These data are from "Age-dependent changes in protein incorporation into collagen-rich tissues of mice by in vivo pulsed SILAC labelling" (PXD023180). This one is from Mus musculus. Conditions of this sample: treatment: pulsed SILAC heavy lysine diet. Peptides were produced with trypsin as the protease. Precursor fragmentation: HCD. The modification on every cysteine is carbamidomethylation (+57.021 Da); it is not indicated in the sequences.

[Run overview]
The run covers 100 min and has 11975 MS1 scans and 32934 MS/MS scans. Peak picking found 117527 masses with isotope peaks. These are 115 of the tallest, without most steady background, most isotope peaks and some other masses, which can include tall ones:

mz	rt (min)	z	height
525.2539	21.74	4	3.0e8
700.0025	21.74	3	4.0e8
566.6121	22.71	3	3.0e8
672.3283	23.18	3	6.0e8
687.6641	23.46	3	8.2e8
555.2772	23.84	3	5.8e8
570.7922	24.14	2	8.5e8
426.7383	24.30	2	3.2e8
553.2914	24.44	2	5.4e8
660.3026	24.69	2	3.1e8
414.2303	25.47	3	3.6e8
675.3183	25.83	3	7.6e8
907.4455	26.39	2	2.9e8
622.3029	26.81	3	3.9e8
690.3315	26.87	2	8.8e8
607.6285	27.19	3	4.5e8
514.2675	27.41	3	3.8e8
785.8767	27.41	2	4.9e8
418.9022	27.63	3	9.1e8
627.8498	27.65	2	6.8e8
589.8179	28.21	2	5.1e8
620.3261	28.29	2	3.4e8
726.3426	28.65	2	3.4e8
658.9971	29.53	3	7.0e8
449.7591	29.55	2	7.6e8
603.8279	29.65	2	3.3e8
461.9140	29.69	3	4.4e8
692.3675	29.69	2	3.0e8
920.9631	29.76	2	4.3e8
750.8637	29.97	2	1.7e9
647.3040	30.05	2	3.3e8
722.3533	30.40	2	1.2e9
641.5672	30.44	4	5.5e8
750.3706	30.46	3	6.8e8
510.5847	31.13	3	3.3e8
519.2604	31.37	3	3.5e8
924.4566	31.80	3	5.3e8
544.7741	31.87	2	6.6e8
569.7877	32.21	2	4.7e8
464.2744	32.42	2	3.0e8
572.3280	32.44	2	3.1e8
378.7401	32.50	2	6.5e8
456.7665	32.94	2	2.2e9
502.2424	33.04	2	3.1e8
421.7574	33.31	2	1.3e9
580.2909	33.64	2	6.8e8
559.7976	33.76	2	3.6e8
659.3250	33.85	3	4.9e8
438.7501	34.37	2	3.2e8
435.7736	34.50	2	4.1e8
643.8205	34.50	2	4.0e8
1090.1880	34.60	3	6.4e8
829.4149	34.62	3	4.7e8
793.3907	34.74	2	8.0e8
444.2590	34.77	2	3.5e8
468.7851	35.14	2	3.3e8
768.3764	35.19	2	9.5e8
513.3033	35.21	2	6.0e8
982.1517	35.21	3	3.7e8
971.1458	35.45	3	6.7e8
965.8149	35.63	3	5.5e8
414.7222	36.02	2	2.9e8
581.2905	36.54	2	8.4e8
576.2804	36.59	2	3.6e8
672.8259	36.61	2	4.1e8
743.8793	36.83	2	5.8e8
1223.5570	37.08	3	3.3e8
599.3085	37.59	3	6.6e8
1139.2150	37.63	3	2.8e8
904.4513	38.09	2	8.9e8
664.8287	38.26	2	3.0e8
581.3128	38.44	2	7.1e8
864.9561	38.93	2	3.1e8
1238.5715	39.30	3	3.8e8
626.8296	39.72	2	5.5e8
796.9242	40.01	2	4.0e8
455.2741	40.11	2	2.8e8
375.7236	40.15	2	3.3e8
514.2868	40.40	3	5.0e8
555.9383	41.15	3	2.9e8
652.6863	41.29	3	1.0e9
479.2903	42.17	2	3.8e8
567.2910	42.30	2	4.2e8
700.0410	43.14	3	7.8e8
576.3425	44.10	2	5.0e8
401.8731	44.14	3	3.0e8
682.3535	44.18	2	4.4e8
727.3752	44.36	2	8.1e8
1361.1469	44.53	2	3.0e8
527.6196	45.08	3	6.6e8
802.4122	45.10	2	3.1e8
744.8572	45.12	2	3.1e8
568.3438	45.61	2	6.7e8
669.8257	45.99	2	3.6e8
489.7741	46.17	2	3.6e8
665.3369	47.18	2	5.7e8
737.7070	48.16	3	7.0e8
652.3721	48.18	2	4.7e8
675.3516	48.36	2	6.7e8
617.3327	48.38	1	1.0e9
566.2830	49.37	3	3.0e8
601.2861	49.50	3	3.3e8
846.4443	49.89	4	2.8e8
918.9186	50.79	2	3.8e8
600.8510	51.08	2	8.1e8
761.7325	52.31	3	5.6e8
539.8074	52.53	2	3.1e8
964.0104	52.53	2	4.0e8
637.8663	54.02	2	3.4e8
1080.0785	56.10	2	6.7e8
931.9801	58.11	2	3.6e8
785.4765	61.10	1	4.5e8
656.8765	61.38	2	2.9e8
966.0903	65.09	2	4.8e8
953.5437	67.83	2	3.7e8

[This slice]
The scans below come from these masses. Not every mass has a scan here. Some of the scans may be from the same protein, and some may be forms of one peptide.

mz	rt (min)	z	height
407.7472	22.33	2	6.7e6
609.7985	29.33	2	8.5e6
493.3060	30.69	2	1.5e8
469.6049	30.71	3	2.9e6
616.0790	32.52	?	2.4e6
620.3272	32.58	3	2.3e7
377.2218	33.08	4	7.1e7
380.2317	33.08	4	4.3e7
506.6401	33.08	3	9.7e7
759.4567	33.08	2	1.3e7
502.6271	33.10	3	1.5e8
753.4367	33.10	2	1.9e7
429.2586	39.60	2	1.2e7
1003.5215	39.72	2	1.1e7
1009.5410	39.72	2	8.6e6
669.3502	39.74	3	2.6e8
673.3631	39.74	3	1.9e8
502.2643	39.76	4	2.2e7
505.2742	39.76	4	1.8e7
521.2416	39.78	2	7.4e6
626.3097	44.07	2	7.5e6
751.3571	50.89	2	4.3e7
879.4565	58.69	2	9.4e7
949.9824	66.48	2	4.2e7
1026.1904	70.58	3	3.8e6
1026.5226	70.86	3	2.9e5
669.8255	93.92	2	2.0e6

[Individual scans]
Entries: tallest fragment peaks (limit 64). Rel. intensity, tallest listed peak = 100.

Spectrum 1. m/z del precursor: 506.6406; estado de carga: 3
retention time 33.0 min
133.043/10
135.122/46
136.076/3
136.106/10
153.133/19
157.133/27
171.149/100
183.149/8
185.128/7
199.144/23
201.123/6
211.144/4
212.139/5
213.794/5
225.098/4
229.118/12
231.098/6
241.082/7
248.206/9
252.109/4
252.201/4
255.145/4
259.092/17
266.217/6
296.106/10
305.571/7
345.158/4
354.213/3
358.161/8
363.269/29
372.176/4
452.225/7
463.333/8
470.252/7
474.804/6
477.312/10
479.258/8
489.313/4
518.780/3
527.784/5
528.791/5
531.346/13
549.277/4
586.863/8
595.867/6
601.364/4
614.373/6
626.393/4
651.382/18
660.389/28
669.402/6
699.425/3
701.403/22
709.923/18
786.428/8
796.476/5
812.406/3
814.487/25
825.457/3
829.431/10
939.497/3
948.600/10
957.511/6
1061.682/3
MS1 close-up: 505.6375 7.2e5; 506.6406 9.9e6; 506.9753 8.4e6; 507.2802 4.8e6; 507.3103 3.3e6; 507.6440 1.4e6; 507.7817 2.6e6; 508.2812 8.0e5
ID: VVEELK[Label:13C(6)]LSHNPLK[Label:13C(6)] (prob. 99%)
Protein: Chondroadherin (Chad, O55226)
Identified fragments:
mz,ion
153.133,y1
266.217,y2
363.269,y3
477.312,y4
614.373,y5
701.403,y6
814.487,y7
948.600,y8
474.804,y8^2
1061.682,y9
531.346,y9^2
595.867,y10^2
660.389,y11^2
709.923,y12^2
199.144,b2
135.122,y1-H2O
136.106,y1-NH3
248.206,y2-H2O
796.476,y7-H2O
586.863,y10-H2O^2
651.382,y11-H2O^2
171.149,a2
183.149,int. PL-CO
201.123,int. LS
211.144,int. PL
225.098,int. SH
229.118,int. VE
231.098,int. EE-CO
241.082,int. EE-H2O
252.109,int. HN
259.092,int. EE
358.161,int. VEE
372.176,int. EEL
452.225,int. LSHN

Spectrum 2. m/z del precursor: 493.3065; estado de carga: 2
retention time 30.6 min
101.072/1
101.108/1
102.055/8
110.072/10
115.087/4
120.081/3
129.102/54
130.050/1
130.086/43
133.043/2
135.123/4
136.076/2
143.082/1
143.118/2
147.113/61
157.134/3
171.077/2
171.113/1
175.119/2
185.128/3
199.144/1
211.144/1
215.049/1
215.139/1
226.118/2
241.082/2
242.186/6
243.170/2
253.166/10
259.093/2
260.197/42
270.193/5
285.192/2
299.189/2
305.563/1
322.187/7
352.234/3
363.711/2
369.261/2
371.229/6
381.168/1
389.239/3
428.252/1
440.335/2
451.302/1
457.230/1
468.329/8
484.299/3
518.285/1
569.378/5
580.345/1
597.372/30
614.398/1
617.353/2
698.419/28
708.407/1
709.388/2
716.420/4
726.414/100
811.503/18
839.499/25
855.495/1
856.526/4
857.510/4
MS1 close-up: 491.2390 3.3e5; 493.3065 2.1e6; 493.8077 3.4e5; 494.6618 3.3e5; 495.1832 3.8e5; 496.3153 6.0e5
ID: LRVVEELK (prob. 99%)
Protein: Chondroadherin (Chad, O55226)
Identified fragments:
mz,ion
147.113,y1
260.197,y2
389.239,y3
518.285,y4
617.353,y5
716.420,y6
270.193,b2
369.261,b3
468.329,b4
597.372,b5
299.189,b5^2
726.414,b6
363.711,b6^2
839.499,b7
129.102,y1-H2O
130.086,y1-NH3
242.186,y2-H2O
243.170,y2-NH3
371.229,y3-H2O
855.495,y7-NH3
428.252,y7-NH3^2
253.166,b2-NH3
352.234,b3-NH3
451.302,b4-NH3
580.345,b5-NH3
708.407,b6-H2O
709.388,b6-NH3
440.335,a4
569.378,a5
698.419,a6
811.503,a7
484.299,precursor-H2O^2
199.144,int. VV
241.082,int. EE-H2O
259.093,int. EE
457.230,int. VVEE
101.108,immonium K
102.055,immonium E

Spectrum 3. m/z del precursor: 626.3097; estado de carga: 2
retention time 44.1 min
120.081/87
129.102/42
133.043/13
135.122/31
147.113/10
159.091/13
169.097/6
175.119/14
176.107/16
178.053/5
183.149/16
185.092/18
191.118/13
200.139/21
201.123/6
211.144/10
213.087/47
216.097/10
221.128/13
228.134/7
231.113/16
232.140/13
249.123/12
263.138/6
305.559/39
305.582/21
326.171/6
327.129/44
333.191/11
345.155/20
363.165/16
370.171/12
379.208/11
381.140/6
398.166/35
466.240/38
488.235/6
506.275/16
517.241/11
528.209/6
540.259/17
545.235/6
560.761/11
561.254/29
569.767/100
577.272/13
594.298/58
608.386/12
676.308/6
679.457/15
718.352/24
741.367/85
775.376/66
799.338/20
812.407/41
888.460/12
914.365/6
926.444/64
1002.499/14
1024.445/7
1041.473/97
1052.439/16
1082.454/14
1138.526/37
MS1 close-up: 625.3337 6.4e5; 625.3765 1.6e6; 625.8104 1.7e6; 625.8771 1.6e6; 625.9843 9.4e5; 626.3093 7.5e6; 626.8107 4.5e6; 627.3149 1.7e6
ID: IPDNAFQSFGR (prob. 99%)
Protein: Chondroadherin (Chad, O55226)
Identified fragments:
mz,ion
175.119,y1
232.140,y2
379.208,y3
466.240,y4
594.298,y5
741.367,y6
812.407,y7
926.444,y8
1041.473,y9
1138.526,y10
569.767,y10^2
211.144,b2
326.171,b3
577.272,y5-NH3
1024.445,y9-NH3
560.761,y10-H2O^2
561.254,y10-NH3^2
183.149,a2
185.092,int. PD-CO
213.087,int. PD
216.097,int. QS
327.129,int. PDN
345.155,int. FQS-H2O
363.165,int. FQS
398.166,int. PDNA
545.235,int. PDNAF
120.081,immonium F

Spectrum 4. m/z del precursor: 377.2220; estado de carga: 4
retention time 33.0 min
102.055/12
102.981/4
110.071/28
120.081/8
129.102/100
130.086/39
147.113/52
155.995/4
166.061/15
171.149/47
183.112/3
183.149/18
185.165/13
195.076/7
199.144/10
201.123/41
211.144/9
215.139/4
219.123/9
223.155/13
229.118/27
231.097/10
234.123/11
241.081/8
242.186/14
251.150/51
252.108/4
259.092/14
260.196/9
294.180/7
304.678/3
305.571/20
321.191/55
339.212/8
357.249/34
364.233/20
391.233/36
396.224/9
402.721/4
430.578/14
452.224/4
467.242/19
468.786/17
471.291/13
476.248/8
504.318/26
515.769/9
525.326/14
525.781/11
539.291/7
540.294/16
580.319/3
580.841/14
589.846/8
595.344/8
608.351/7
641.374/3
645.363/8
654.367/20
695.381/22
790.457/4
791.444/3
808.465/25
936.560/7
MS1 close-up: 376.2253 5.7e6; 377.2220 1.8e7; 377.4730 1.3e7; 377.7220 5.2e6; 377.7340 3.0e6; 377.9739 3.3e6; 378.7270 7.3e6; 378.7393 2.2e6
Against scan 1, the neutral mass is about 12.04 Da lighter. Recurring here: that scan's b2. Shifted by that mass, divided by the ion's charge: that scan's y8 to 936.560, y8^2 to 468.786, y9^2 to 525.326, y10^2 to 589.846, y11^2 to 654.367.
ID: VVEELKLSHNPLK (prob. 99%)
Protein: Chondroadherin (Chad, O55226)
Identified fragments:
mz,ion
147.113,y1
260.196,y2
357.249,y3
471.291,y4
608.351,y5
304.678,y5^2
695.381,y6
808.465,y7
936.560,y8
468.786,y8^2
525.326,y9^2
589.846,y10^2
654.367,y11^2
199.144,b2
129.102,y1-H2O
130.086,y1-NH3
242.186,y2-H2O
790.457,y7-H2O
791.444,y7-NH3
396.224,y7-NH3^2
580.841,y10-H2O^2
645.363,y11-H2O^2
171.149,a2
452.224,int. LSHN
102.055,immonium E
110.071,immonium H

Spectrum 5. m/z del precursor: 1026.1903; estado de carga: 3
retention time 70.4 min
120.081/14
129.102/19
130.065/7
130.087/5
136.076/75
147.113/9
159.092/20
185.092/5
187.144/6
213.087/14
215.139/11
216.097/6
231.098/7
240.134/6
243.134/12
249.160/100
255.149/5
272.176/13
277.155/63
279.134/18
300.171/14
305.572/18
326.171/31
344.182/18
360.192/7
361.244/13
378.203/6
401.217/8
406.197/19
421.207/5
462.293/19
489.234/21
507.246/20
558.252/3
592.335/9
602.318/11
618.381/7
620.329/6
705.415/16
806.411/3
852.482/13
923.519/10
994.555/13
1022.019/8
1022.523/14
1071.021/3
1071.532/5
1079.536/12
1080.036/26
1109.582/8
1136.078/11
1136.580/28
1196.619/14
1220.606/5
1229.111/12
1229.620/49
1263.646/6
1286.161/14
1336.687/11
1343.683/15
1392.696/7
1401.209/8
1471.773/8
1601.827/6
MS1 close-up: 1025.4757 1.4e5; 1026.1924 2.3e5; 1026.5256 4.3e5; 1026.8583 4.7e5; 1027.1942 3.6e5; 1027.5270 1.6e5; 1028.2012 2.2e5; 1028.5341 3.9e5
ID: YLETLWLDNTNLEKFSDAAFSGVTTLK (prob. 99%)
Protein: Chondroadherin (Chad, O55226)
Identified fragments:
mz,ion
147.113,y1
361.244,y3
462.293,y4
618.381,y6
705.415,y7
852.482,y8
923.519,y9
994.555,y10
1109.582,y11
1196.619,y12
1343.683,y13
1471.773,y14
1022.019,y19^2
1079.536,y20^2
1136.078,y21^2
1229.111,y22^2
277.155,b2
406.197,b3
507.246,b4
620.329,b5
806.411,b6
129.102,y1-H2O
130.087,y1-NH3
272.176,y5-H2O^2
1071.021,y20-NH3^2
1220.606,y22-NH3^2
489.234,b4-H2O
602.318,b5-H2O
249.160,a2
378.203,a3
592.335,a5
187.144,int. TL-CO
213.087,int. ET-H2O
215.139,int. TL
216.097,int. NT
231.098,int. ET
243.134,int. LE
300.171,int. LW
326.171,int. LET-H2O
344.182,int. LET
401.217,int. TLW
120.081,immonium F
136.076,immonium Y
159.092,immonium W
1022.523,y19^2 isotope
1071.532,y20-NH3^2 isotope
1080.036,y20^2 isotope
1136.580,y21^2 isotope

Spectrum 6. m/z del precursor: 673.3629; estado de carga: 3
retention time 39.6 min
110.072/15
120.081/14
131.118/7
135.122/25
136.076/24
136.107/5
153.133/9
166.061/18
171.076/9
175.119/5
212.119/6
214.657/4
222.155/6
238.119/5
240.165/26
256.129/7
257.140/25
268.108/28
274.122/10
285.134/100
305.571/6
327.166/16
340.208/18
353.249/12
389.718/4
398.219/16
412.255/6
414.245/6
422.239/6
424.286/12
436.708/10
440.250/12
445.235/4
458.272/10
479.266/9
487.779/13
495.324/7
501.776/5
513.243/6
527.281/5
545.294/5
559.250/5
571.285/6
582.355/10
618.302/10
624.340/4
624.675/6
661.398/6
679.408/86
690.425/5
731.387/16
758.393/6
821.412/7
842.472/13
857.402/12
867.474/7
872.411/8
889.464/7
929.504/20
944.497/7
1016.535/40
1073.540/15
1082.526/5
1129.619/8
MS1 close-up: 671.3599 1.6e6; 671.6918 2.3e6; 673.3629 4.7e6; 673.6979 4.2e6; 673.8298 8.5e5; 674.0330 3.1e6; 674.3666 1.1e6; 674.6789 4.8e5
ID: FHLDK[Label:13C(6)]NQLSSYPSAALSK[Label:13C(6)] (prob. 99%)
Protein: Chondroadherin (Chad, O55226)
Identified fragments:
mz,ion
153.133,y1
240.165,y2
353.249,y3
424.286,y4
495.324,y5
582.355,y6
679.408,y7
340.208,y7^2
842.472,y8
929.504,y9
1016.535,y10
1129.619,y11
867.474,y16^2
624.340,y17^3
285.134,b2
398.219,b3
513.243,b4
889.464,b7
445.235,b7^2
501.776,b8^2
545.294,b9^2
135.122,y1-H2O
136.107,y1-NH3
222.155,y2-H2O
661.398,y7-H2O
257.140,a2
238.119,int. PSA-H2O
256.129,int. PSA
327.166,int. PSAA
440.250,int. PSAAL
527.281,int. PSAALS
110.072,immonium H
120.081,immonium F
136.076,immonium Y
624.675,y17^3 isotope

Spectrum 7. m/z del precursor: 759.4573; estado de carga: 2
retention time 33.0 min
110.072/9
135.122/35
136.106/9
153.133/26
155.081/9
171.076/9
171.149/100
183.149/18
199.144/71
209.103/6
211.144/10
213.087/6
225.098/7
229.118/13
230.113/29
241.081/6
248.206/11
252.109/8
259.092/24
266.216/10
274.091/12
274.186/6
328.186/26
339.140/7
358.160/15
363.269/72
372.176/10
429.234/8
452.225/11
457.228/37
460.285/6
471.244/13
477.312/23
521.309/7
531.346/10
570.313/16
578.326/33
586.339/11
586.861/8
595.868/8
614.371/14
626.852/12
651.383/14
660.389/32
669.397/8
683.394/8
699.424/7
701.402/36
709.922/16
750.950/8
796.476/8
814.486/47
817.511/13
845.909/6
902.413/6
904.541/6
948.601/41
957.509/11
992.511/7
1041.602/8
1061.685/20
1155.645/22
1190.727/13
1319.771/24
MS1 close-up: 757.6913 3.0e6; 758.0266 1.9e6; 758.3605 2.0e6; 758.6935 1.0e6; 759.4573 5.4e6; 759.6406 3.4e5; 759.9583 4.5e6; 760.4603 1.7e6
Same neutral mass as scan 1, at another charge and at about the same time. Shared peaks include that scan's y6, y7, y8, y9, y9^2, y10^2, y11^2 and y12^2.
ID: VVEELK[Label:13C(6)]LSHNPLK[Label:13C(6)] (prob. 99%)
Protein: Chondroadherin (Chad, O55226)
Identified fragments:
mz,ion
153.133,y1
266.216,y2
363.269,y3
477.312,y4
614.371,y5
701.402,y6
814.486,y7
948.601,y8
1061.685,y9
531.346,y9^2
1190.727,y10
595.868,y10^2
1319.771,y11
660.389,y11^2
709.922,y12^2
199.144,b2
328.186,b3
457.228,b4
570.313,b5
817.511,b7
904.541,b8
1041.602,b9
521.309,b9^2
1155.645,b10
578.326,b10^2
626.852,b11^2
683.394,b12^2
135.122,y1-H2O
136.106,y1-NH3
248.206,y2-H2O
460.285,y4-NH3
796.476,y7-H2O
586.861,y10-H2O^2
651.383,y11-H2O^2
171.149,a2
429.234,a4
750.950,precursor-NH3^2
183.149,int. PL-CO
211.144,int. PL
225.098,int. SH
229.118,int. VE
241.081,int. EE-H2O
252.109,int. HN
259.092,int. EE
339.140,int. SHN
358.160,int. VEE
372.176,int. EEL
452.225,int. LSHN
471.244,int. VEEL
110.072,immonium H

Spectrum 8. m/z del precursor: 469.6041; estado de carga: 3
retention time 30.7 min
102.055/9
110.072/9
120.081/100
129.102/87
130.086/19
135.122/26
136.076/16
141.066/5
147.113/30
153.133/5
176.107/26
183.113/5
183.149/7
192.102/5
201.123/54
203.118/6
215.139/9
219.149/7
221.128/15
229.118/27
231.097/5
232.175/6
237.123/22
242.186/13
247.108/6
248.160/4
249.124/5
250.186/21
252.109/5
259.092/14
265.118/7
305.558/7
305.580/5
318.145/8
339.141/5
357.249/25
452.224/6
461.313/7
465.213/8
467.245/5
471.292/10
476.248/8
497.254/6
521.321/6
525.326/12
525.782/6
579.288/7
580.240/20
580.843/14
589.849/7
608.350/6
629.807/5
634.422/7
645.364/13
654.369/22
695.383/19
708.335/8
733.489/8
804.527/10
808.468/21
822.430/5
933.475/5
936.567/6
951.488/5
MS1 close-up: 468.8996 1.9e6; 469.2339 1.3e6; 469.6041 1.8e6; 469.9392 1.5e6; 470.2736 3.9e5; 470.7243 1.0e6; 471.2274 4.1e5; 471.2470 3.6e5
Compared with scan 4, this peptide measures about 99.07 Da lighter. Shared peaks include that scan's y4, y5, y6, y7, y8, y9^2, y10^2 and y11^2.
ID: VEELKLSHNPLK (prob. 99%)
Protein: Chondroadherin (Chad, O55226)
Identified fragments:
mz,ion
147.113,y1
357.249,y3
471.292,y4
608.350,y5
695.383,y6
808.468,y7
936.567,y8
525.326,y9^2
589.849,y10^2
654.369,y11^2
229.118,b2
525.782,b9^2
129.102,y1-H2O
130.086,y1-NH3
242.186,y2-H2O
580.843,y10-H2O^2
645.364,y11-H2O^2
201.123,a2
339.141,int. SHN
452.224,int. LSHN
102.055,immonium E
110.072,immonium H

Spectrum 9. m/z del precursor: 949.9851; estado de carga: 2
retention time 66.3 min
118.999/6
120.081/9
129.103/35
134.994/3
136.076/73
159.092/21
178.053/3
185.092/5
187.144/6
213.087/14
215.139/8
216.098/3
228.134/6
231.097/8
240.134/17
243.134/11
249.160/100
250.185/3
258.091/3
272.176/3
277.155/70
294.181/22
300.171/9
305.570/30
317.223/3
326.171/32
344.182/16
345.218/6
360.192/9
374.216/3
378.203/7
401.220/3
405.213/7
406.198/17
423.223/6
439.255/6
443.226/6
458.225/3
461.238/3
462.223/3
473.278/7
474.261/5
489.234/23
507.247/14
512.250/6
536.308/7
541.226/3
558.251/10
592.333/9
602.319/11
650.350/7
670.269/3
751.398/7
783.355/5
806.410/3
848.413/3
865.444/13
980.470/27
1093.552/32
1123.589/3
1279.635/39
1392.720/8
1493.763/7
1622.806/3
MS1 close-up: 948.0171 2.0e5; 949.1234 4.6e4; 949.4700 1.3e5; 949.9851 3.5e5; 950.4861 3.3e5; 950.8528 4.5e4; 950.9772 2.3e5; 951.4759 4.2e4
Against scan 5, the neutral mass is about 1177.59 Da lighter. Recurring here: scan 5's b2, b3, b4 and b6. Shifted by that mass: scan 5's y14 to 294.181 (y2 here).
ID: YLETLWLDNTNLEKF (prob. 99%)
Protein: Chondroadherin (Chad, O55226)
Identified fragments:
mz,ion
294.181,y2
423.223,y3
536.308,y4
650.350,y5
751.398,y6
865.444,y7
980.470,y8
1093.552,y9
1279.635,y10
1392.720,y11
1493.763,y12
1622.806,y13
277.155,b2
406.198,b3
507.247,b4
806.410,b6
405.213,y3-H2O
848.413,y7-NH3
489.234,b4-H2O
602.319,b5-H2O
249.160,a2
378.203,a3
187.144,int. TL-CO
213.087,int. ET-H2O
215.139,int. TL
216.098,int. NT
228.134,int. NL
231.097,int. ET
243.134,int. LE
272.176,int. LW-CO
300.171,int. LW
326.171,int. LET-H2O
344.182,int. LET
401.220,int. TLW
443.226,int. NTNL
458.225,int. TNLE
120.081,immonium F
136.076,immonium Y
159.092,immonium W

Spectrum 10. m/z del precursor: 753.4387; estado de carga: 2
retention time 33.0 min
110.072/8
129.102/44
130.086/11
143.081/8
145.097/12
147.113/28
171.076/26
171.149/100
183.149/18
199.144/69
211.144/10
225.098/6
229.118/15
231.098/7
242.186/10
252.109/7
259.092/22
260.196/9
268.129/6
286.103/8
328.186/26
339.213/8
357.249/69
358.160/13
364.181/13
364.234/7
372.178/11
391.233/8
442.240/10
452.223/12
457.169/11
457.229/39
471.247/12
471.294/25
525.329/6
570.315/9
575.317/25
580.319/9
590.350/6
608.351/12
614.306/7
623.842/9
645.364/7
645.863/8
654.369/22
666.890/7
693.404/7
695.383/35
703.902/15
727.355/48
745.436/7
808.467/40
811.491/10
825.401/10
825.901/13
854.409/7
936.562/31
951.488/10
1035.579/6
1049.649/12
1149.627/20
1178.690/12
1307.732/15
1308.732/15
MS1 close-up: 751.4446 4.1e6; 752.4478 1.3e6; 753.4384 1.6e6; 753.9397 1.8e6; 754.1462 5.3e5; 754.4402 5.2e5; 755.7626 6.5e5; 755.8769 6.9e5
The same neutral mass as scan 4, at another charge and at about the same time. The peaks in common include scan 4's y3, y4, y5, y6, y7, y8, y9^2 and y11^2.
ID: VVEELKLSHNPLK (prob. 99%)
Protein: Chondroadherin (Chad, O55226)
Identified fragments:
mz,ion
147.113,y1
260.196,y2
357.249,y3
471.294,y4
608.351,y5
695.383,y6
808.467,y7
936.562,y8
1049.649,y9
525.329,y9^2
1178.690,y10
1307.732,y11
654.369,y11^2
703.902,y12^2
199.144,b2
328.186,b3
457.229,b4
570.315,b5
811.491,b7
1035.579,b9
1149.627,b10
575.317,b10^2
623.842,b11^2
129.102,y1-H2O
130.086,y1-NH3
242.186,y2-H2O
645.364,y11-H2O^2
171.149,a2
183.149,int. PL-CO
211.144,int. PL
225.098,int. SH
229.118,int. VE
231.098,int. EE-CO
252.109,int. HN
259.092,int. EE
358.160,int. VEE
372.178,int. EEL
452.223,int. LSHN
471.247,int. VEEL
110.072,immonium H
645.863,y11-H2O^2 isotope
1308.732,y11 isotope

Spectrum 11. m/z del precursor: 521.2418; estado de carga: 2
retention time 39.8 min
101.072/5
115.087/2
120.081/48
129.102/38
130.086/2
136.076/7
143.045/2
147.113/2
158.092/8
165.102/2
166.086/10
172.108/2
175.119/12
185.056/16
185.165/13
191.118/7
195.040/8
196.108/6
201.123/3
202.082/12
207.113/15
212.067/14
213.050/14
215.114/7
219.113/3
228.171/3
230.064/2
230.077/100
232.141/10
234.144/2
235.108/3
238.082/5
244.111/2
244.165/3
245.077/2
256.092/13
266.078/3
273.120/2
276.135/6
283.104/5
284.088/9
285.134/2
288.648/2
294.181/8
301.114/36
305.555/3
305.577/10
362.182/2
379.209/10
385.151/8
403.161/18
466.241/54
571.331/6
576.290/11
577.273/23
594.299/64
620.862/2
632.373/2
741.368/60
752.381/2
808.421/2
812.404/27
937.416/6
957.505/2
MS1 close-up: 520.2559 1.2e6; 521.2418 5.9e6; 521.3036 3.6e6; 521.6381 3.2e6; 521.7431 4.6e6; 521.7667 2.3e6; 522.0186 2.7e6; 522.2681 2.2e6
Relative to scan 3, the neutral mass is about 210.14 Da lighter. Shared peaks include that scan's y1, y2, y3, y4, y5, y6 and y7.
ID: DNAFQSFGR (prob. 99%)
Protein: Chondroadherin (Chad, O55226)
Identified fragments:
mz,ion
175.119,y1
232.141,y2
379.209,y3
466.241,y4
594.299,y5
741.368,y6
812.404,y7
230.077,b2
301.114,b3
158.092,y1-NH3
215.114,y2-NH3
362.182,y3-NH3
576.290,y5-H2O
577.273,y5-NH3
288.648,y5-H2O^2
212.067,b2-H2O
213.050,b2-NH3
283.104,b3-H2O
284.088,b3-NH3
202.082,a2
273.120,a3
191.118,int. AF-CO
207.113,int. SF-CO
219.113,int. AF
235.108,int. SF
276.135,int. FQ
101.072,immonium Q
120.081,immonium F

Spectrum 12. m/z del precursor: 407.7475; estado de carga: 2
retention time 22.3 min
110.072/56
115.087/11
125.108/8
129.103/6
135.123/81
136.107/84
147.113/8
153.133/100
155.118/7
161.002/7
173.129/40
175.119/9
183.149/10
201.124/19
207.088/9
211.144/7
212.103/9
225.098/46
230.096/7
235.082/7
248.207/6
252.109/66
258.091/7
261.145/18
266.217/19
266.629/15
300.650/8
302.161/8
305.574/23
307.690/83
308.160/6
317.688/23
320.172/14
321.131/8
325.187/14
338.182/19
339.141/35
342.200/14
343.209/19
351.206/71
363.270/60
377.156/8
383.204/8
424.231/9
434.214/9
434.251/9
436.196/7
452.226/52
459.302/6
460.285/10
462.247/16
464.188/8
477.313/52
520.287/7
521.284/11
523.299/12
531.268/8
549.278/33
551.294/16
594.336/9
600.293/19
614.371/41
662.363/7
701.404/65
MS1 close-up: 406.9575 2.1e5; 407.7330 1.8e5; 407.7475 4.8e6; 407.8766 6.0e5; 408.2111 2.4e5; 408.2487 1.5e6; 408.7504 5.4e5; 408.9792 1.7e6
Compared with scan 1, this peptide measures about 703.42 Da lighter. Shared peaks include that scan's y1, y2, y3, y4, y5 and y6.
ID: LSHNPLK[Label:13C(6)] (prob. 99%)
Protein: Chondroadherin (Chad, O55226)
Identified fragments:
mz,ion
153.133,y1
266.217,y2
363.270,y3
477.313,y4
614.371,y5
307.690,y5^2
701.404,y6
351.206,y6^2
201.124,b2
338.182,b3
452.226,b4
549.278,b5
662.363,b6
135.123,y1-H2O
136.107,y1-NH3
248.207,y2-H2O
459.302,y4-H2O
460.285,y4-NH3
342.200,y6-H2O^2
320.172,b3-H2O
434.214,b4-H2O
531.268,b5-H2O
266.629,b5-NH3^2
173.129,a2
424.231,a4
521.284,a5
183.149,int. PL-CO
207.088,int. SH-H2O
211.144,int. PL
212.103,int. NP
225.098,int. SH
252.109,int. HN
321.131,int. SHN-H2O
325.187,int. NPL
339.141,int. SHN
436.196,int. SHNP
462.247,int. HNPL
110.072,immonium H

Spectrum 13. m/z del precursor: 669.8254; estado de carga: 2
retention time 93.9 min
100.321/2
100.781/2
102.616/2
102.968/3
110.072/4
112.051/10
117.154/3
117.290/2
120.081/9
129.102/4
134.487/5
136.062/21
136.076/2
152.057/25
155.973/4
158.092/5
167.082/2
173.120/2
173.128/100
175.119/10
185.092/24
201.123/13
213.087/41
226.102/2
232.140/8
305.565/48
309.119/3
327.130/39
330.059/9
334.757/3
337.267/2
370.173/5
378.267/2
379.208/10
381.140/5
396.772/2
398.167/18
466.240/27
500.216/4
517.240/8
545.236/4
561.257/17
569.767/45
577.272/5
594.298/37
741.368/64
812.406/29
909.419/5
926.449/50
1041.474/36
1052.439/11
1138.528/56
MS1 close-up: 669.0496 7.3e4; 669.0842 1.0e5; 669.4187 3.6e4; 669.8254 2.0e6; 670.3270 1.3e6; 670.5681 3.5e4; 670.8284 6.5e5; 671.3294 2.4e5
Compared with scan 3, this peptide measures about 87.03 Da heavier. The peaks in common include scan 3's y4, y5, y6, y7, y8, y9, y10 and y10^2.
ID: SIPDNAFQSFGR (prob. 99%)
Protein: Chondroadherin (Chad, O55226)
Identified fragments:
mz,ion
175.119,y1
232.140,y2
379.208,y3
466.240,y4
594.298,y5
741.368,y6
812.406,y7
926.449,y8
1041.474,y9
1138.528,y10
569.767,y10^2
201.123,b2
158.092,y1-NH3
577.272,y5-NH3
909.419,y8-NH3
561.257,y10-NH3^2
173.128,a2
185.092,int. PD-CO
213.087,int. PD
327.130,int. PDN
398.167,int. PDNA
545.236,int. PDNAF
120.081,immonium F

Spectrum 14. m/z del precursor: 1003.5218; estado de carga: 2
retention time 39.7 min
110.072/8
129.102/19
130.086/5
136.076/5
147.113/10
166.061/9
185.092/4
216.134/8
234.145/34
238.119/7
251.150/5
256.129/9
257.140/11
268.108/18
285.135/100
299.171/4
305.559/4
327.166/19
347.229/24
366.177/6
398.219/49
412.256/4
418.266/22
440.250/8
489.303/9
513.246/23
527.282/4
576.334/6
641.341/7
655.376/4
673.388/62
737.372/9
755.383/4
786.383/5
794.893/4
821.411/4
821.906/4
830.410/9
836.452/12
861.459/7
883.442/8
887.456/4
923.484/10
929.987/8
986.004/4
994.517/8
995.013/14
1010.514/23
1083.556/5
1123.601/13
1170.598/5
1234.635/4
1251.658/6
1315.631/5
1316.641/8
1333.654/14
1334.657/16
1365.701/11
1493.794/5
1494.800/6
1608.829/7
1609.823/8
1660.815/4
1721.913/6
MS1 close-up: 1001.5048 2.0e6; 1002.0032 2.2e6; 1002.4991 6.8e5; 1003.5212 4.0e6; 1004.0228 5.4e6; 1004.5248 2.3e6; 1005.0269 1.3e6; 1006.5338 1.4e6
Against scan 6, this peptide measures about 12.04 Da lighter. The peaks in common include scan 6's b2, b3 and b4. Shifted by that mass, divided by the ion's charge: that scan's y16^2 to 861.459.
ID: FHLDKNQLSSYPSAALSK (prob. 99%)
Protein: Chondroadherin (Chad, O55226)
Identified fragments:
mz,ion
147.113,y1
234.145,y2
347.229,y3
418.266,y4
489.303,y5
576.334,y6
673.388,y7
836.452,y8
923.484,y9
1010.514,y10
1123.601,y11
1251.658,y12
1365.701,y13
1493.794,y14
1608.829,y15
1721.913,y16
861.459,y16^2
929.987,y17^2
285.135,b2
398.219,b3
513.246,b4
641.341,b5
755.383,b6
883.442,b7
1083.556,b9
1170.598,b10
1333.654,b11
794.893,b14^2
830.410,b15^2
129.102,y1-H2O
130.086,y1-NH3
216.134,y2-H2O
655.376,y7-H2O
1234.635,y12-NH3
737.372,b6-H2O
786.383,b14-NH3^2
821.411,b15-H2O^2
257.140,a2
994.517,precursor-H2O^2
995.013,precursor-NH3^2
185.092,int. PS
238.119,int. PSA-H2O
251.150,int. HL
256.129,int. PSA
327.166,int. PSAA
366.177,int. HLD
440.250,int. PSAAL
527.282,int. PSAALS
110.072,immonium H
136.076,immonium Y
821.906,b15-H2O^2 isotope
1334.657,b11 isotope
1494.800,y14 isotope
1609.823,y15 isotope

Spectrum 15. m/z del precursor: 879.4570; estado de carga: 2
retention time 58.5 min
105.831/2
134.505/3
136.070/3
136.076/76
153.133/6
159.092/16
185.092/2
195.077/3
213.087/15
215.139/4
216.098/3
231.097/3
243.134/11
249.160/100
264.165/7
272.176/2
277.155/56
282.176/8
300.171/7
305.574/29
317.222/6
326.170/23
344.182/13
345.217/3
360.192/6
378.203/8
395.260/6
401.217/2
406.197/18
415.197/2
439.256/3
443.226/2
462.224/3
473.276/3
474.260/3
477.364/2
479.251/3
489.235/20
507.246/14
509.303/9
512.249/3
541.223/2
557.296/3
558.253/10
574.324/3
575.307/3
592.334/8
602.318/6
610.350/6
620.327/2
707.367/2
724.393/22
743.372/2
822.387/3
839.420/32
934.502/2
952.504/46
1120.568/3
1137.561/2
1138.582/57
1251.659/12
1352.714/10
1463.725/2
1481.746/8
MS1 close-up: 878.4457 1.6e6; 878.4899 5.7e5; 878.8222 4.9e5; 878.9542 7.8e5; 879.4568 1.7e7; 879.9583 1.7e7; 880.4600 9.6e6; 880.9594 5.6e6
Against scan 9, the neutral mass is about 141.06 Da lighter. Recurring here: that scan's b2, b3 and b4. Shifted by that mass: scan 9's y4 to 395.260 (y3 here), y5 to 509.303 (y4 here), y6 to 610.350 (y5 here), y7 to 724.393 (y6 here), y8 to 839.420 (y7 here).
ID: YLETLWLDNTNLEK[Label:13C(6)] (prob. 99%)
Protein: Chondroadherin (Chad, O55226)
Identified fragments:
mz,ion
153.133,y1
282.176,y2
395.260,y3
509.303,y4
610.350,y5
724.393,y6
839.420,y7
952.504,y8
1138.582,y9
1251.659,y10
1352.714,y11
1481.746,y12
277.155,b2
406.197,b3
507.246,b4
620.327,b5
264.165,y2-H2O
592.334,y5-H2O
707.367,y6-NH3
822.387,y7-NH3
934.502,y8-H2O
1120.568,y9-H2O
489.235,b4-H2O
602.318,b5-H2O
249.160,a2
378.203,a3
479.251,a4
213.087,int. ET-H2O
215.139,int. TL
216.098,int. NT
231.097,int. ET
243.134,int. LE
272.176,int. LW-CO
300.171,int. LW
326.170,int. LET-H2O
344.182,int. LET
401.217,int. TLW
415.197,int. WLD
443.226,int. NTNL
136.076,immonium Y
159.092,immonium W

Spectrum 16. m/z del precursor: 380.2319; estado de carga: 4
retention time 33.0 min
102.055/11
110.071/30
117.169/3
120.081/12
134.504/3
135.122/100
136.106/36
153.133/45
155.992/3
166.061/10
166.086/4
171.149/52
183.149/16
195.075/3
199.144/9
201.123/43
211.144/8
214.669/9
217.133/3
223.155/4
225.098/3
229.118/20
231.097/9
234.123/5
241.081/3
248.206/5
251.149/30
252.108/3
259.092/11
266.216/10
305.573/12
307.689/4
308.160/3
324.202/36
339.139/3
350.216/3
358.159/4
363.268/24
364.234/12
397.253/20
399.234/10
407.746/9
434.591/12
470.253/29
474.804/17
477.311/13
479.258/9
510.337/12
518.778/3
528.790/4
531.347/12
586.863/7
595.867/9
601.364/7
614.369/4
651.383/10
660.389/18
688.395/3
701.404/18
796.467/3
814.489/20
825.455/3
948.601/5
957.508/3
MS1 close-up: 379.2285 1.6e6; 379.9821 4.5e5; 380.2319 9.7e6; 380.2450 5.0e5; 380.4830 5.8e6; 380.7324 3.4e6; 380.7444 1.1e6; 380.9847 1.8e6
Same neutral mass as scan 1, at another charge and at about the same time. The peaks in common include scan 1's y5, y6, y7, y8, y8^2, y9^2, y10^2 and y11^2.
ID: VVEELK[Label:13C(6)]LSHNPLK[Label:13C(6)] (prob. 99%)
Protein: Chondroadherin (Chad, O55226)
Identified fragments:
mz,ion
153.133,y1
266.216,y2
363.268,y3
477.311,y4
614.369,y5
307.689,y5^2
701.404,y6
814.489,y7
407.746,y7^2
948.601,y8
474.804,y8^2
531.347,y9^2
595.867,y10^2
660.389,y11^2
199.144,b2
135.122,y1-H2O
136.106,y1-NH3
248.206,y2-H2O
399.234,y7-NH3^2
586.863,y10-H2O^2
651.383,y11-H2O^2
171.149,a2
183.149,int. PL-CO
201.123,int. LS
211.144,int. PL
225.098,int. SH
229.118,int. VE
231.097,int. EE-CO
241.081,int. EE-H2O
252.108,int. HN
259.092,int. EE
339.139,int. SHN
358.159,int. VEE
102.055,immonium E
110.071,immonium H

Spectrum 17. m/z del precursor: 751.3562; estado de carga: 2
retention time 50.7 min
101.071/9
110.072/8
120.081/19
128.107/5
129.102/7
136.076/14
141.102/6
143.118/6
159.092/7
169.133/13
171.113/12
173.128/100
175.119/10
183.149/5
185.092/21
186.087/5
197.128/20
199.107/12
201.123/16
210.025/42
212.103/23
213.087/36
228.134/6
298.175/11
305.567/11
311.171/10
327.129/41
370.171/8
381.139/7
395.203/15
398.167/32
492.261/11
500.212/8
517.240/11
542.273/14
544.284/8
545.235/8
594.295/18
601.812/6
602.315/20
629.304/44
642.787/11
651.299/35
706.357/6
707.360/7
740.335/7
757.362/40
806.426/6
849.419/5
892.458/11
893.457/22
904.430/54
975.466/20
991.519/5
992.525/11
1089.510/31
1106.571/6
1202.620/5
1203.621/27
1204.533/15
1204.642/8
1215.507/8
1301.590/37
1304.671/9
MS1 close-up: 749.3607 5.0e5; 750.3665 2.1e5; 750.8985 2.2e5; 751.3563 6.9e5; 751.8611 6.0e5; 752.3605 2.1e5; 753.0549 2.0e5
Compared with scan 13, this peptide measures about 163.06 Da heavier. The peaks in common include that scan's b2. Moved by the same mass: that scan's y2 to 395.203 (y3 here), y3 to 542.273 (y4 here), y4 to 629.304 (y5 here), y5 to 757.362 (y6 here), y6 to 904.430 (y7 here).
ID: SIPDNAFQSFGRY (prob. 99%)
Protein: Chondroadherin (Chad, O55226)
Identified fragments:
mz,ion
395.203,y3
542.273,y4
629.304,y5
757.362,y6
904.430,y7
975.466,y8
1089.510,y9
1204.533,y10
1301.590,y11
651.299,y11^2
201.123,b2
298.175,b3
740.335,y6-NH3
642.787,y11-NH3^2
173.128,a2
185.092,int. PD-CO
186.087,int. NA
213.087,int. PD
327.129,int. PDN
398.167,int. PDNA
545.235,int. PDNAF
101.071,immonium Q
120.081,immonium F
136.076,immonium Y

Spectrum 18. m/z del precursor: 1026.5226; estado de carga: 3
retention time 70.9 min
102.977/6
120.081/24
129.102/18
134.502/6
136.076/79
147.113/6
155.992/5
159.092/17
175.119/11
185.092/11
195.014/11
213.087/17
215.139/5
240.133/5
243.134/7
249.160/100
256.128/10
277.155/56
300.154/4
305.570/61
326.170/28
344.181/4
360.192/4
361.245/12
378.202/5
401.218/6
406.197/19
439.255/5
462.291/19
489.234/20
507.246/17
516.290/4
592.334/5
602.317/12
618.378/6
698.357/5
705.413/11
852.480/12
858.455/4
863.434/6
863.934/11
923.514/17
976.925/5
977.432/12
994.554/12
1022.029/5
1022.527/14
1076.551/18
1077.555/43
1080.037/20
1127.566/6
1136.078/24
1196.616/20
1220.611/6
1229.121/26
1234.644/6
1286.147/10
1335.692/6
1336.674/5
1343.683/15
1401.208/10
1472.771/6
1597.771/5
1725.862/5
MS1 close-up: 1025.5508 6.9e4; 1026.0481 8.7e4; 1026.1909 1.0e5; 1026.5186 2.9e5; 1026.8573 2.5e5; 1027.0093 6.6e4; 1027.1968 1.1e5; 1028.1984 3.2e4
ID: YLETLWLDNTNLEKFSDAAFSGVTTLK at M+1 (prob. 95%)
Protein: Chondroadherin (Chad, O55226)
Identified fragments:
mz,ion
147.113,y1
361.245,y3
462.291,y4
618.378,y6
705.413,y7
852.480,y8
923.514,y9
994.554,y10
1196.616,y12
1343.683,y13
1022.029,y19^2
1136.078,y21^2
1229.121,y22^2
277.155,b2
406.197,b3
507.246,b4
129.102,y1-H2O
1127.566,y21-NH3^2
1220.611,y22-NH3^2
489.234,b4-H2O
602.317,b5-H2O
249.160,a2
378.202,a3
215.139,int. TL
243.134,int. LE
326.170,int. LET-H2O
344.181,int. LET
401.218,int. TLW
120.081,immonium F
136.076,immonium Y
159.092,immonium W
1022.527,y19^2 isotope

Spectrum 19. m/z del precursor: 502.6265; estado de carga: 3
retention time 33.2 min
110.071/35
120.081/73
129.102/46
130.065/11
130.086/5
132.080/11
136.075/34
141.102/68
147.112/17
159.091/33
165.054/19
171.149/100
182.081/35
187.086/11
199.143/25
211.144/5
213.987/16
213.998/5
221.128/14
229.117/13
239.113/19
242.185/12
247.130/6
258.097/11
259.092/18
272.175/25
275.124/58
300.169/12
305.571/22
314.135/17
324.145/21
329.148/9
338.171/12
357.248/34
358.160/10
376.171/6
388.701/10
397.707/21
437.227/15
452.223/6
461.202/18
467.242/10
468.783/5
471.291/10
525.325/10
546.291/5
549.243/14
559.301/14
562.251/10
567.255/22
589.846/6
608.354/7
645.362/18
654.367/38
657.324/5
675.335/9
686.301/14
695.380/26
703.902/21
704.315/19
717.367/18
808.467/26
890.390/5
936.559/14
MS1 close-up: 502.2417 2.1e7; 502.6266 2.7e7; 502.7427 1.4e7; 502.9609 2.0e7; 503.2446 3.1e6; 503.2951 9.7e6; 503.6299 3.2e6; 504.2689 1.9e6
The same neutral mass as scan 4, in a different charge state and at about the same time. Recurring here: that scan's y5, y6, y7, y8, y8^2, y9^2, y10^2 and y11^2.
ID: VVEELKLSHNPLK (prob. 99%)
Protein: Chondroadherin (Chad, O55226)
Identified fragments:
mz,ion
147.112,y1
357.248,y3
471.291,y4
608.354,y5
695.380,y6
808.467,y7
936.559,y8
468.783,y8^2
525.325,y9^2
589.846,y10^2
654.367,y11^2
703.902,y12^2
199.143,b2
129.102,y1-H2O
130.086,y1-NH3
242.185,y2-H2O
645.362,y11-H2O^2
171.149,a2
358.160,int. VEE
452.223,int. LSHN
110.071,immonium H

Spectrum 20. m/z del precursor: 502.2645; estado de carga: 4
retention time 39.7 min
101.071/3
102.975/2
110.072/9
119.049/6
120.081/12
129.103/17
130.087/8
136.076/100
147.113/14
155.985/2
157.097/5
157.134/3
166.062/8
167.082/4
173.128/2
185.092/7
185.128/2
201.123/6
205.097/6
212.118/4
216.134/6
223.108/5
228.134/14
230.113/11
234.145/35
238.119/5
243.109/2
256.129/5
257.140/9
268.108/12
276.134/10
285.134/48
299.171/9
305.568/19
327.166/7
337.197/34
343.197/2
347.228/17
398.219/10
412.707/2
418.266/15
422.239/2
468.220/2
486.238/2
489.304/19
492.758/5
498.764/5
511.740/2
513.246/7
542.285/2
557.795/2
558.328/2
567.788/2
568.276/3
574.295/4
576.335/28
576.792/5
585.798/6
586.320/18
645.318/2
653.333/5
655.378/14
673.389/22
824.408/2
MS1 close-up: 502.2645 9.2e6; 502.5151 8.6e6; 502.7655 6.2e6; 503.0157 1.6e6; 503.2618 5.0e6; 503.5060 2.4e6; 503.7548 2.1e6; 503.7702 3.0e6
Same neutral mass as scan 14, in a different charge state and at about the same time. The peaks in common include that scan's b4, y1, y2, y3, y4, y5, y6 and y7.
ID: FHLDKNQLSSYPSAALSK (prob. 99%)
Protein: Chondroadherin (Chad, O55226)
Identified fragments:
mz,ion
147.113,y1
234.145,y2
347.228,y3
418.266,y4
489.304,y5
576.335,y6
673.389,y7
337.197,y7^2
285.134,b2
398.219,b3
513.246,b4
498.764,b8^2
542.285,b9^2
585.798,b10^2
129.103,y1-H2O
130.087,y1-NH3
216.134,y2-H2O
201.123,y4-NH3^2
558.328,y6-H2O
655.378,y7-H2O
576.792,b10-H2O^2
257.140,a2
157.097,int. PS-CO
157.134,int. AL-CO
167.082,int. PS-H2O
185.092,int. PS
185.128,int. AL
230.113,int. SAA
238.119,int. PSA-H2O
243.109,int. NQ
256.129,int. PSA
327.166,int. PSAA
343.197,int. SAAL
101.071,immonium Q
110.072,immonium H
120.081,immonium F
136.076,immonium Y

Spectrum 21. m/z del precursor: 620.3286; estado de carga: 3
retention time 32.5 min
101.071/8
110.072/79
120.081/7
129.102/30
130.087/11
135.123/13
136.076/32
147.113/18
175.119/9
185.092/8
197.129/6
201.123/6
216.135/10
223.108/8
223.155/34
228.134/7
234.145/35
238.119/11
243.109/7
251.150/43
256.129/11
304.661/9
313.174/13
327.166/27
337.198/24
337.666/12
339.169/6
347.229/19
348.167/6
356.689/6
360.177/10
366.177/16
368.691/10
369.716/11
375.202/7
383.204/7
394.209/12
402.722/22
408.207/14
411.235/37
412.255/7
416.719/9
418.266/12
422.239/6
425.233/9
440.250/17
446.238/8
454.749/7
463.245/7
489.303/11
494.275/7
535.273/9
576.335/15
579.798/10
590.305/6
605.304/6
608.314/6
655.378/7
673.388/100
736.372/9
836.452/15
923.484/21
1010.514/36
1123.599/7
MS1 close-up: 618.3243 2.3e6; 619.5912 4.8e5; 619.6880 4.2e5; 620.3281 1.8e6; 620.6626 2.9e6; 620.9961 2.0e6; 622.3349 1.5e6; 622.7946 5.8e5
Compared with scan 20, the neutral mass is about 147.06 Da lighter. Recurring here: that scan's y1, y2, y3, y4, y5, y6, y7 and y7^2. Moved by the same mass, divided by the ion's charge: that scan's b3 to 251.150 (b2 here), b4 to 366.177 (b3 here), b8^2 to 425.233 (b7^2 here).
ID: HLDKNQLSSYPSAALSK (prob. 99%)
Protein: Chondroadherin (Chad, O55226)
Identified fragments:
mz,ion
147.113,y1
234.145,y2
347.229,y3
418.266,y4
489.303,y5
576.335,y6
673.388,y7
337.198,y7^2
836.452,y8
923.484,y9
1010.514,y10
1123.599,y11
251.150,b2
366.177,b3
494.275,b4
608.314,b5
304.661,b5^2
736.372,b6
368.691,b6^2
425.233,b7^2
129.102,y1-H2O
130.087,y1-NH3
216.135,y2-H2O
201.123,y4-NH3^2
655.378,y7-H2O
348.167,b3-H2O
590.305,b5-H2O
360.177,b6-NH3^2
416.719,b7-NH3^2
223.155,a2
185.092,int. PS
238.119,int. PSA-H2O
243.109,int. NQ
256.129,int. PSA
327.166,int. PSAA
440.250,int. PSAAL
101.071,immonium Q
110.072,immonium H
136.076,immonium Y

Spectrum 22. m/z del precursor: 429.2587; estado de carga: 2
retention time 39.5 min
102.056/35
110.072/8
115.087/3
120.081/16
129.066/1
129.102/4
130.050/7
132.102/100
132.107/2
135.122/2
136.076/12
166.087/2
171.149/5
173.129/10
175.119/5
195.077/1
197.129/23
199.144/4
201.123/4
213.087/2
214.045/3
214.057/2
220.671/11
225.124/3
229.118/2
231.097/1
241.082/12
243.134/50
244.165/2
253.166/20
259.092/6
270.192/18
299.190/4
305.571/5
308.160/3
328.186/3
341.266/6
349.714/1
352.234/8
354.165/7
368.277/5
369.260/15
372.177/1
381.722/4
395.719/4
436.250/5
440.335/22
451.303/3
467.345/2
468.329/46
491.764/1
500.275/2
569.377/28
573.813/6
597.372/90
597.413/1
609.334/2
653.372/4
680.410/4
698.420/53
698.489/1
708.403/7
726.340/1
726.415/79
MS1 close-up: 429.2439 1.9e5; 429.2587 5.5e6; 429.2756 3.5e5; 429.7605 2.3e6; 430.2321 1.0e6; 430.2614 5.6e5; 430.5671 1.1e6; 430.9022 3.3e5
Compared with scan 2, the neutral mass is about 128.10 Da lighter. Shared peaks include scan 2's b2, b3, b4, b5, b5^2 and b6. Moved by the same mass: that scan's y2 to 132.102 (y1 here).
ID: LRVVEEL (prob. 95%)
Protein: Chondroadherin (Chad, O55226)
Identified fragments:
mz,ion
132.102,y1
270.192,b2
369.260,b3
468.329,b4
597.372,b5
299.190,b5^2
726.415,b6
243.134,y2-H2O
372.177,y3-H2O
253.166,b2-NH3
352.234,b3-NH3
451.303,b4-NH3
708.403,b6-H2O
341.266,a3
440.335,a4
569.377,a5
698.420,a6
171.149,int. VV-CO
199.144,int. VV
201.123,int. VE-CO
229.118,int. VE
231.097,int. EE-CO
241.082,int. EE-H2O
259.092,int. EE
328.186,int. VVE
102.056,immonium E

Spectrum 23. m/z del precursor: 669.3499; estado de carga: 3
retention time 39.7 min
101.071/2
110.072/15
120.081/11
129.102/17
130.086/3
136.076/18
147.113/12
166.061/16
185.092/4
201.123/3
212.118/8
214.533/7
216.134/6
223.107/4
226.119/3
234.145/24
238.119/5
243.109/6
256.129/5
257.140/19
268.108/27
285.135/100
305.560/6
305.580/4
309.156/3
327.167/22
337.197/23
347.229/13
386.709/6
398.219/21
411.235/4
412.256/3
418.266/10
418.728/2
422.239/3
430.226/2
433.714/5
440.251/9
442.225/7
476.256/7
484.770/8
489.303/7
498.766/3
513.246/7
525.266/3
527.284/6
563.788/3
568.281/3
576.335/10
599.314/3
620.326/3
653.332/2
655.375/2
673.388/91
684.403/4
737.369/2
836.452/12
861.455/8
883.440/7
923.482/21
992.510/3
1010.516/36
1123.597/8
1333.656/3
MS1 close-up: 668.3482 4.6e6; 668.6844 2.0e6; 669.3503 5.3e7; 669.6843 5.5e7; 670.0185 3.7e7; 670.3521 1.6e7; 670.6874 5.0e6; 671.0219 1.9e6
The same neutral mass as scan 20, at another charge and at about the same time. Recurring here: that scan's y1, y2, y3, y4, y5, y6, y7 and y7^2.
ID: FHLDKNQLSSYPSAALSK (prob. 99%)
Protein: Chondroadherin (Chad, O55226)
Identified fragments:
mz,ion
147.113,y1
234.145,y2
347.229,y3
418.266,y4
489.303,y5
576.335,y6
673.388,y7
337.197,y7^2
836.452,y8
418.728,y8^2
923.482,y9
1010.516,y10
1123.597,y11
861.455,y16^2
620.326,y17^3
285.135,b2
398.219,b3
513.246,b4
883.440,b7
442.225,b7^2
498.766,b8^2
1333.656,b11
129.102,y1-H2O
130.086,y1-NH3
216.134,y2-H2O
201.123,y4-NH3^2
655.375,y7-H2O
992.510,y10-H2O
737.369,b6-H2O
433.714,b7-NH3^2
257.140,a2
185.092,int. PS
238.119,int. PSA-H2O
243.109,int. NQ
256.129,int. PSA
327.167,int. PSAA
440.251,int. PSAAL
527.284,int. PSAALS
101.071,immonium Q
110.072,immonium H
120.081,immonium F
136.076,immonium Y

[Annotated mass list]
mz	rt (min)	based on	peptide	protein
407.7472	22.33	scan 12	LSHNPLK[Label:13C(6)]	Chad
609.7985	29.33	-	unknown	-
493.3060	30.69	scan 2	LRVVEELK	Chad
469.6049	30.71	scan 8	VEELKLSHNPLK	Chad
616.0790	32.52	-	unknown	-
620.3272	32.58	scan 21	HLDKNQLSSYPSAALSK	Chad
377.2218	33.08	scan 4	VVEELKLSHNPLK	Chad
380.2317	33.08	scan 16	VVEELK[Label:13C(6)]LSHNPLK[Label:13C(6)]	Chad
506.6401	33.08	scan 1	VVEELK[Label:13C(6)]LSHNPLK[Label:13C(6)]	Chad
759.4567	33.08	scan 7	VVEELK[Label:13C(6)]LSHNPLK[Label:13C(6)]	Chad
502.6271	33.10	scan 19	VVEELKLSHNPLK	Chad
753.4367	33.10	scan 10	VVEELKLSHNPLK	Chad
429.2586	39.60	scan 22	LRVVEEL	Chad
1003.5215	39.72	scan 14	FHLDKNQLSSYPSAALSK	Chad
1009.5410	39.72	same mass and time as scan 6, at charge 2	FHLDK[Label:13C(6)]NQLSSYPSAALSK[Label:13C(6)]	Chad
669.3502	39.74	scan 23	FHLDKNQLSSYPSAALSK	Chad
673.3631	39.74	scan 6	FHLDK[Label:13C(6)]NQLSSYPSAALSK[Label:13C(6)]	Chad
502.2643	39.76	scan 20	FHLDKNQLSSYPSAALSK	Chad
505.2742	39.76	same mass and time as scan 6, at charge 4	FHLDK[Label:13C(6)]NQLSSYPSAALSK[Label:13C(6)]	Chad
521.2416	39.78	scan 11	DNAFQSFGR	Chad
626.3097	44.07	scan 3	IPDNAFQSFGR	Chad
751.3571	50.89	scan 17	SIPDNAFQSFGRY	Chad
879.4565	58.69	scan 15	YLETLWLDNTNLEK[Label:13C(6)]	Chad
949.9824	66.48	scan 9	YLETLWLDNTNLEKF	Chad
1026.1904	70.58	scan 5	YLETLWLDNTNLEKFSDAAFSGVTTLK	Chad
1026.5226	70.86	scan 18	YLETLWLDNTNLEKFSDAAFSGVTTLK at M+1	Chad
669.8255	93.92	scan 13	SIPDNAFQSFGR	Chad

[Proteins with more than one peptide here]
- Scans 1, 2, 3, 4, 5, 6, 7, 8, 9, 10, 11, 12, 13, 14, 15, 16, 17, 18, 19, 20, 21, 22 and 23: 14 peptides of Chondroadherin (Chad, O55226). These scans cover residues 199-270 of its 358 residues.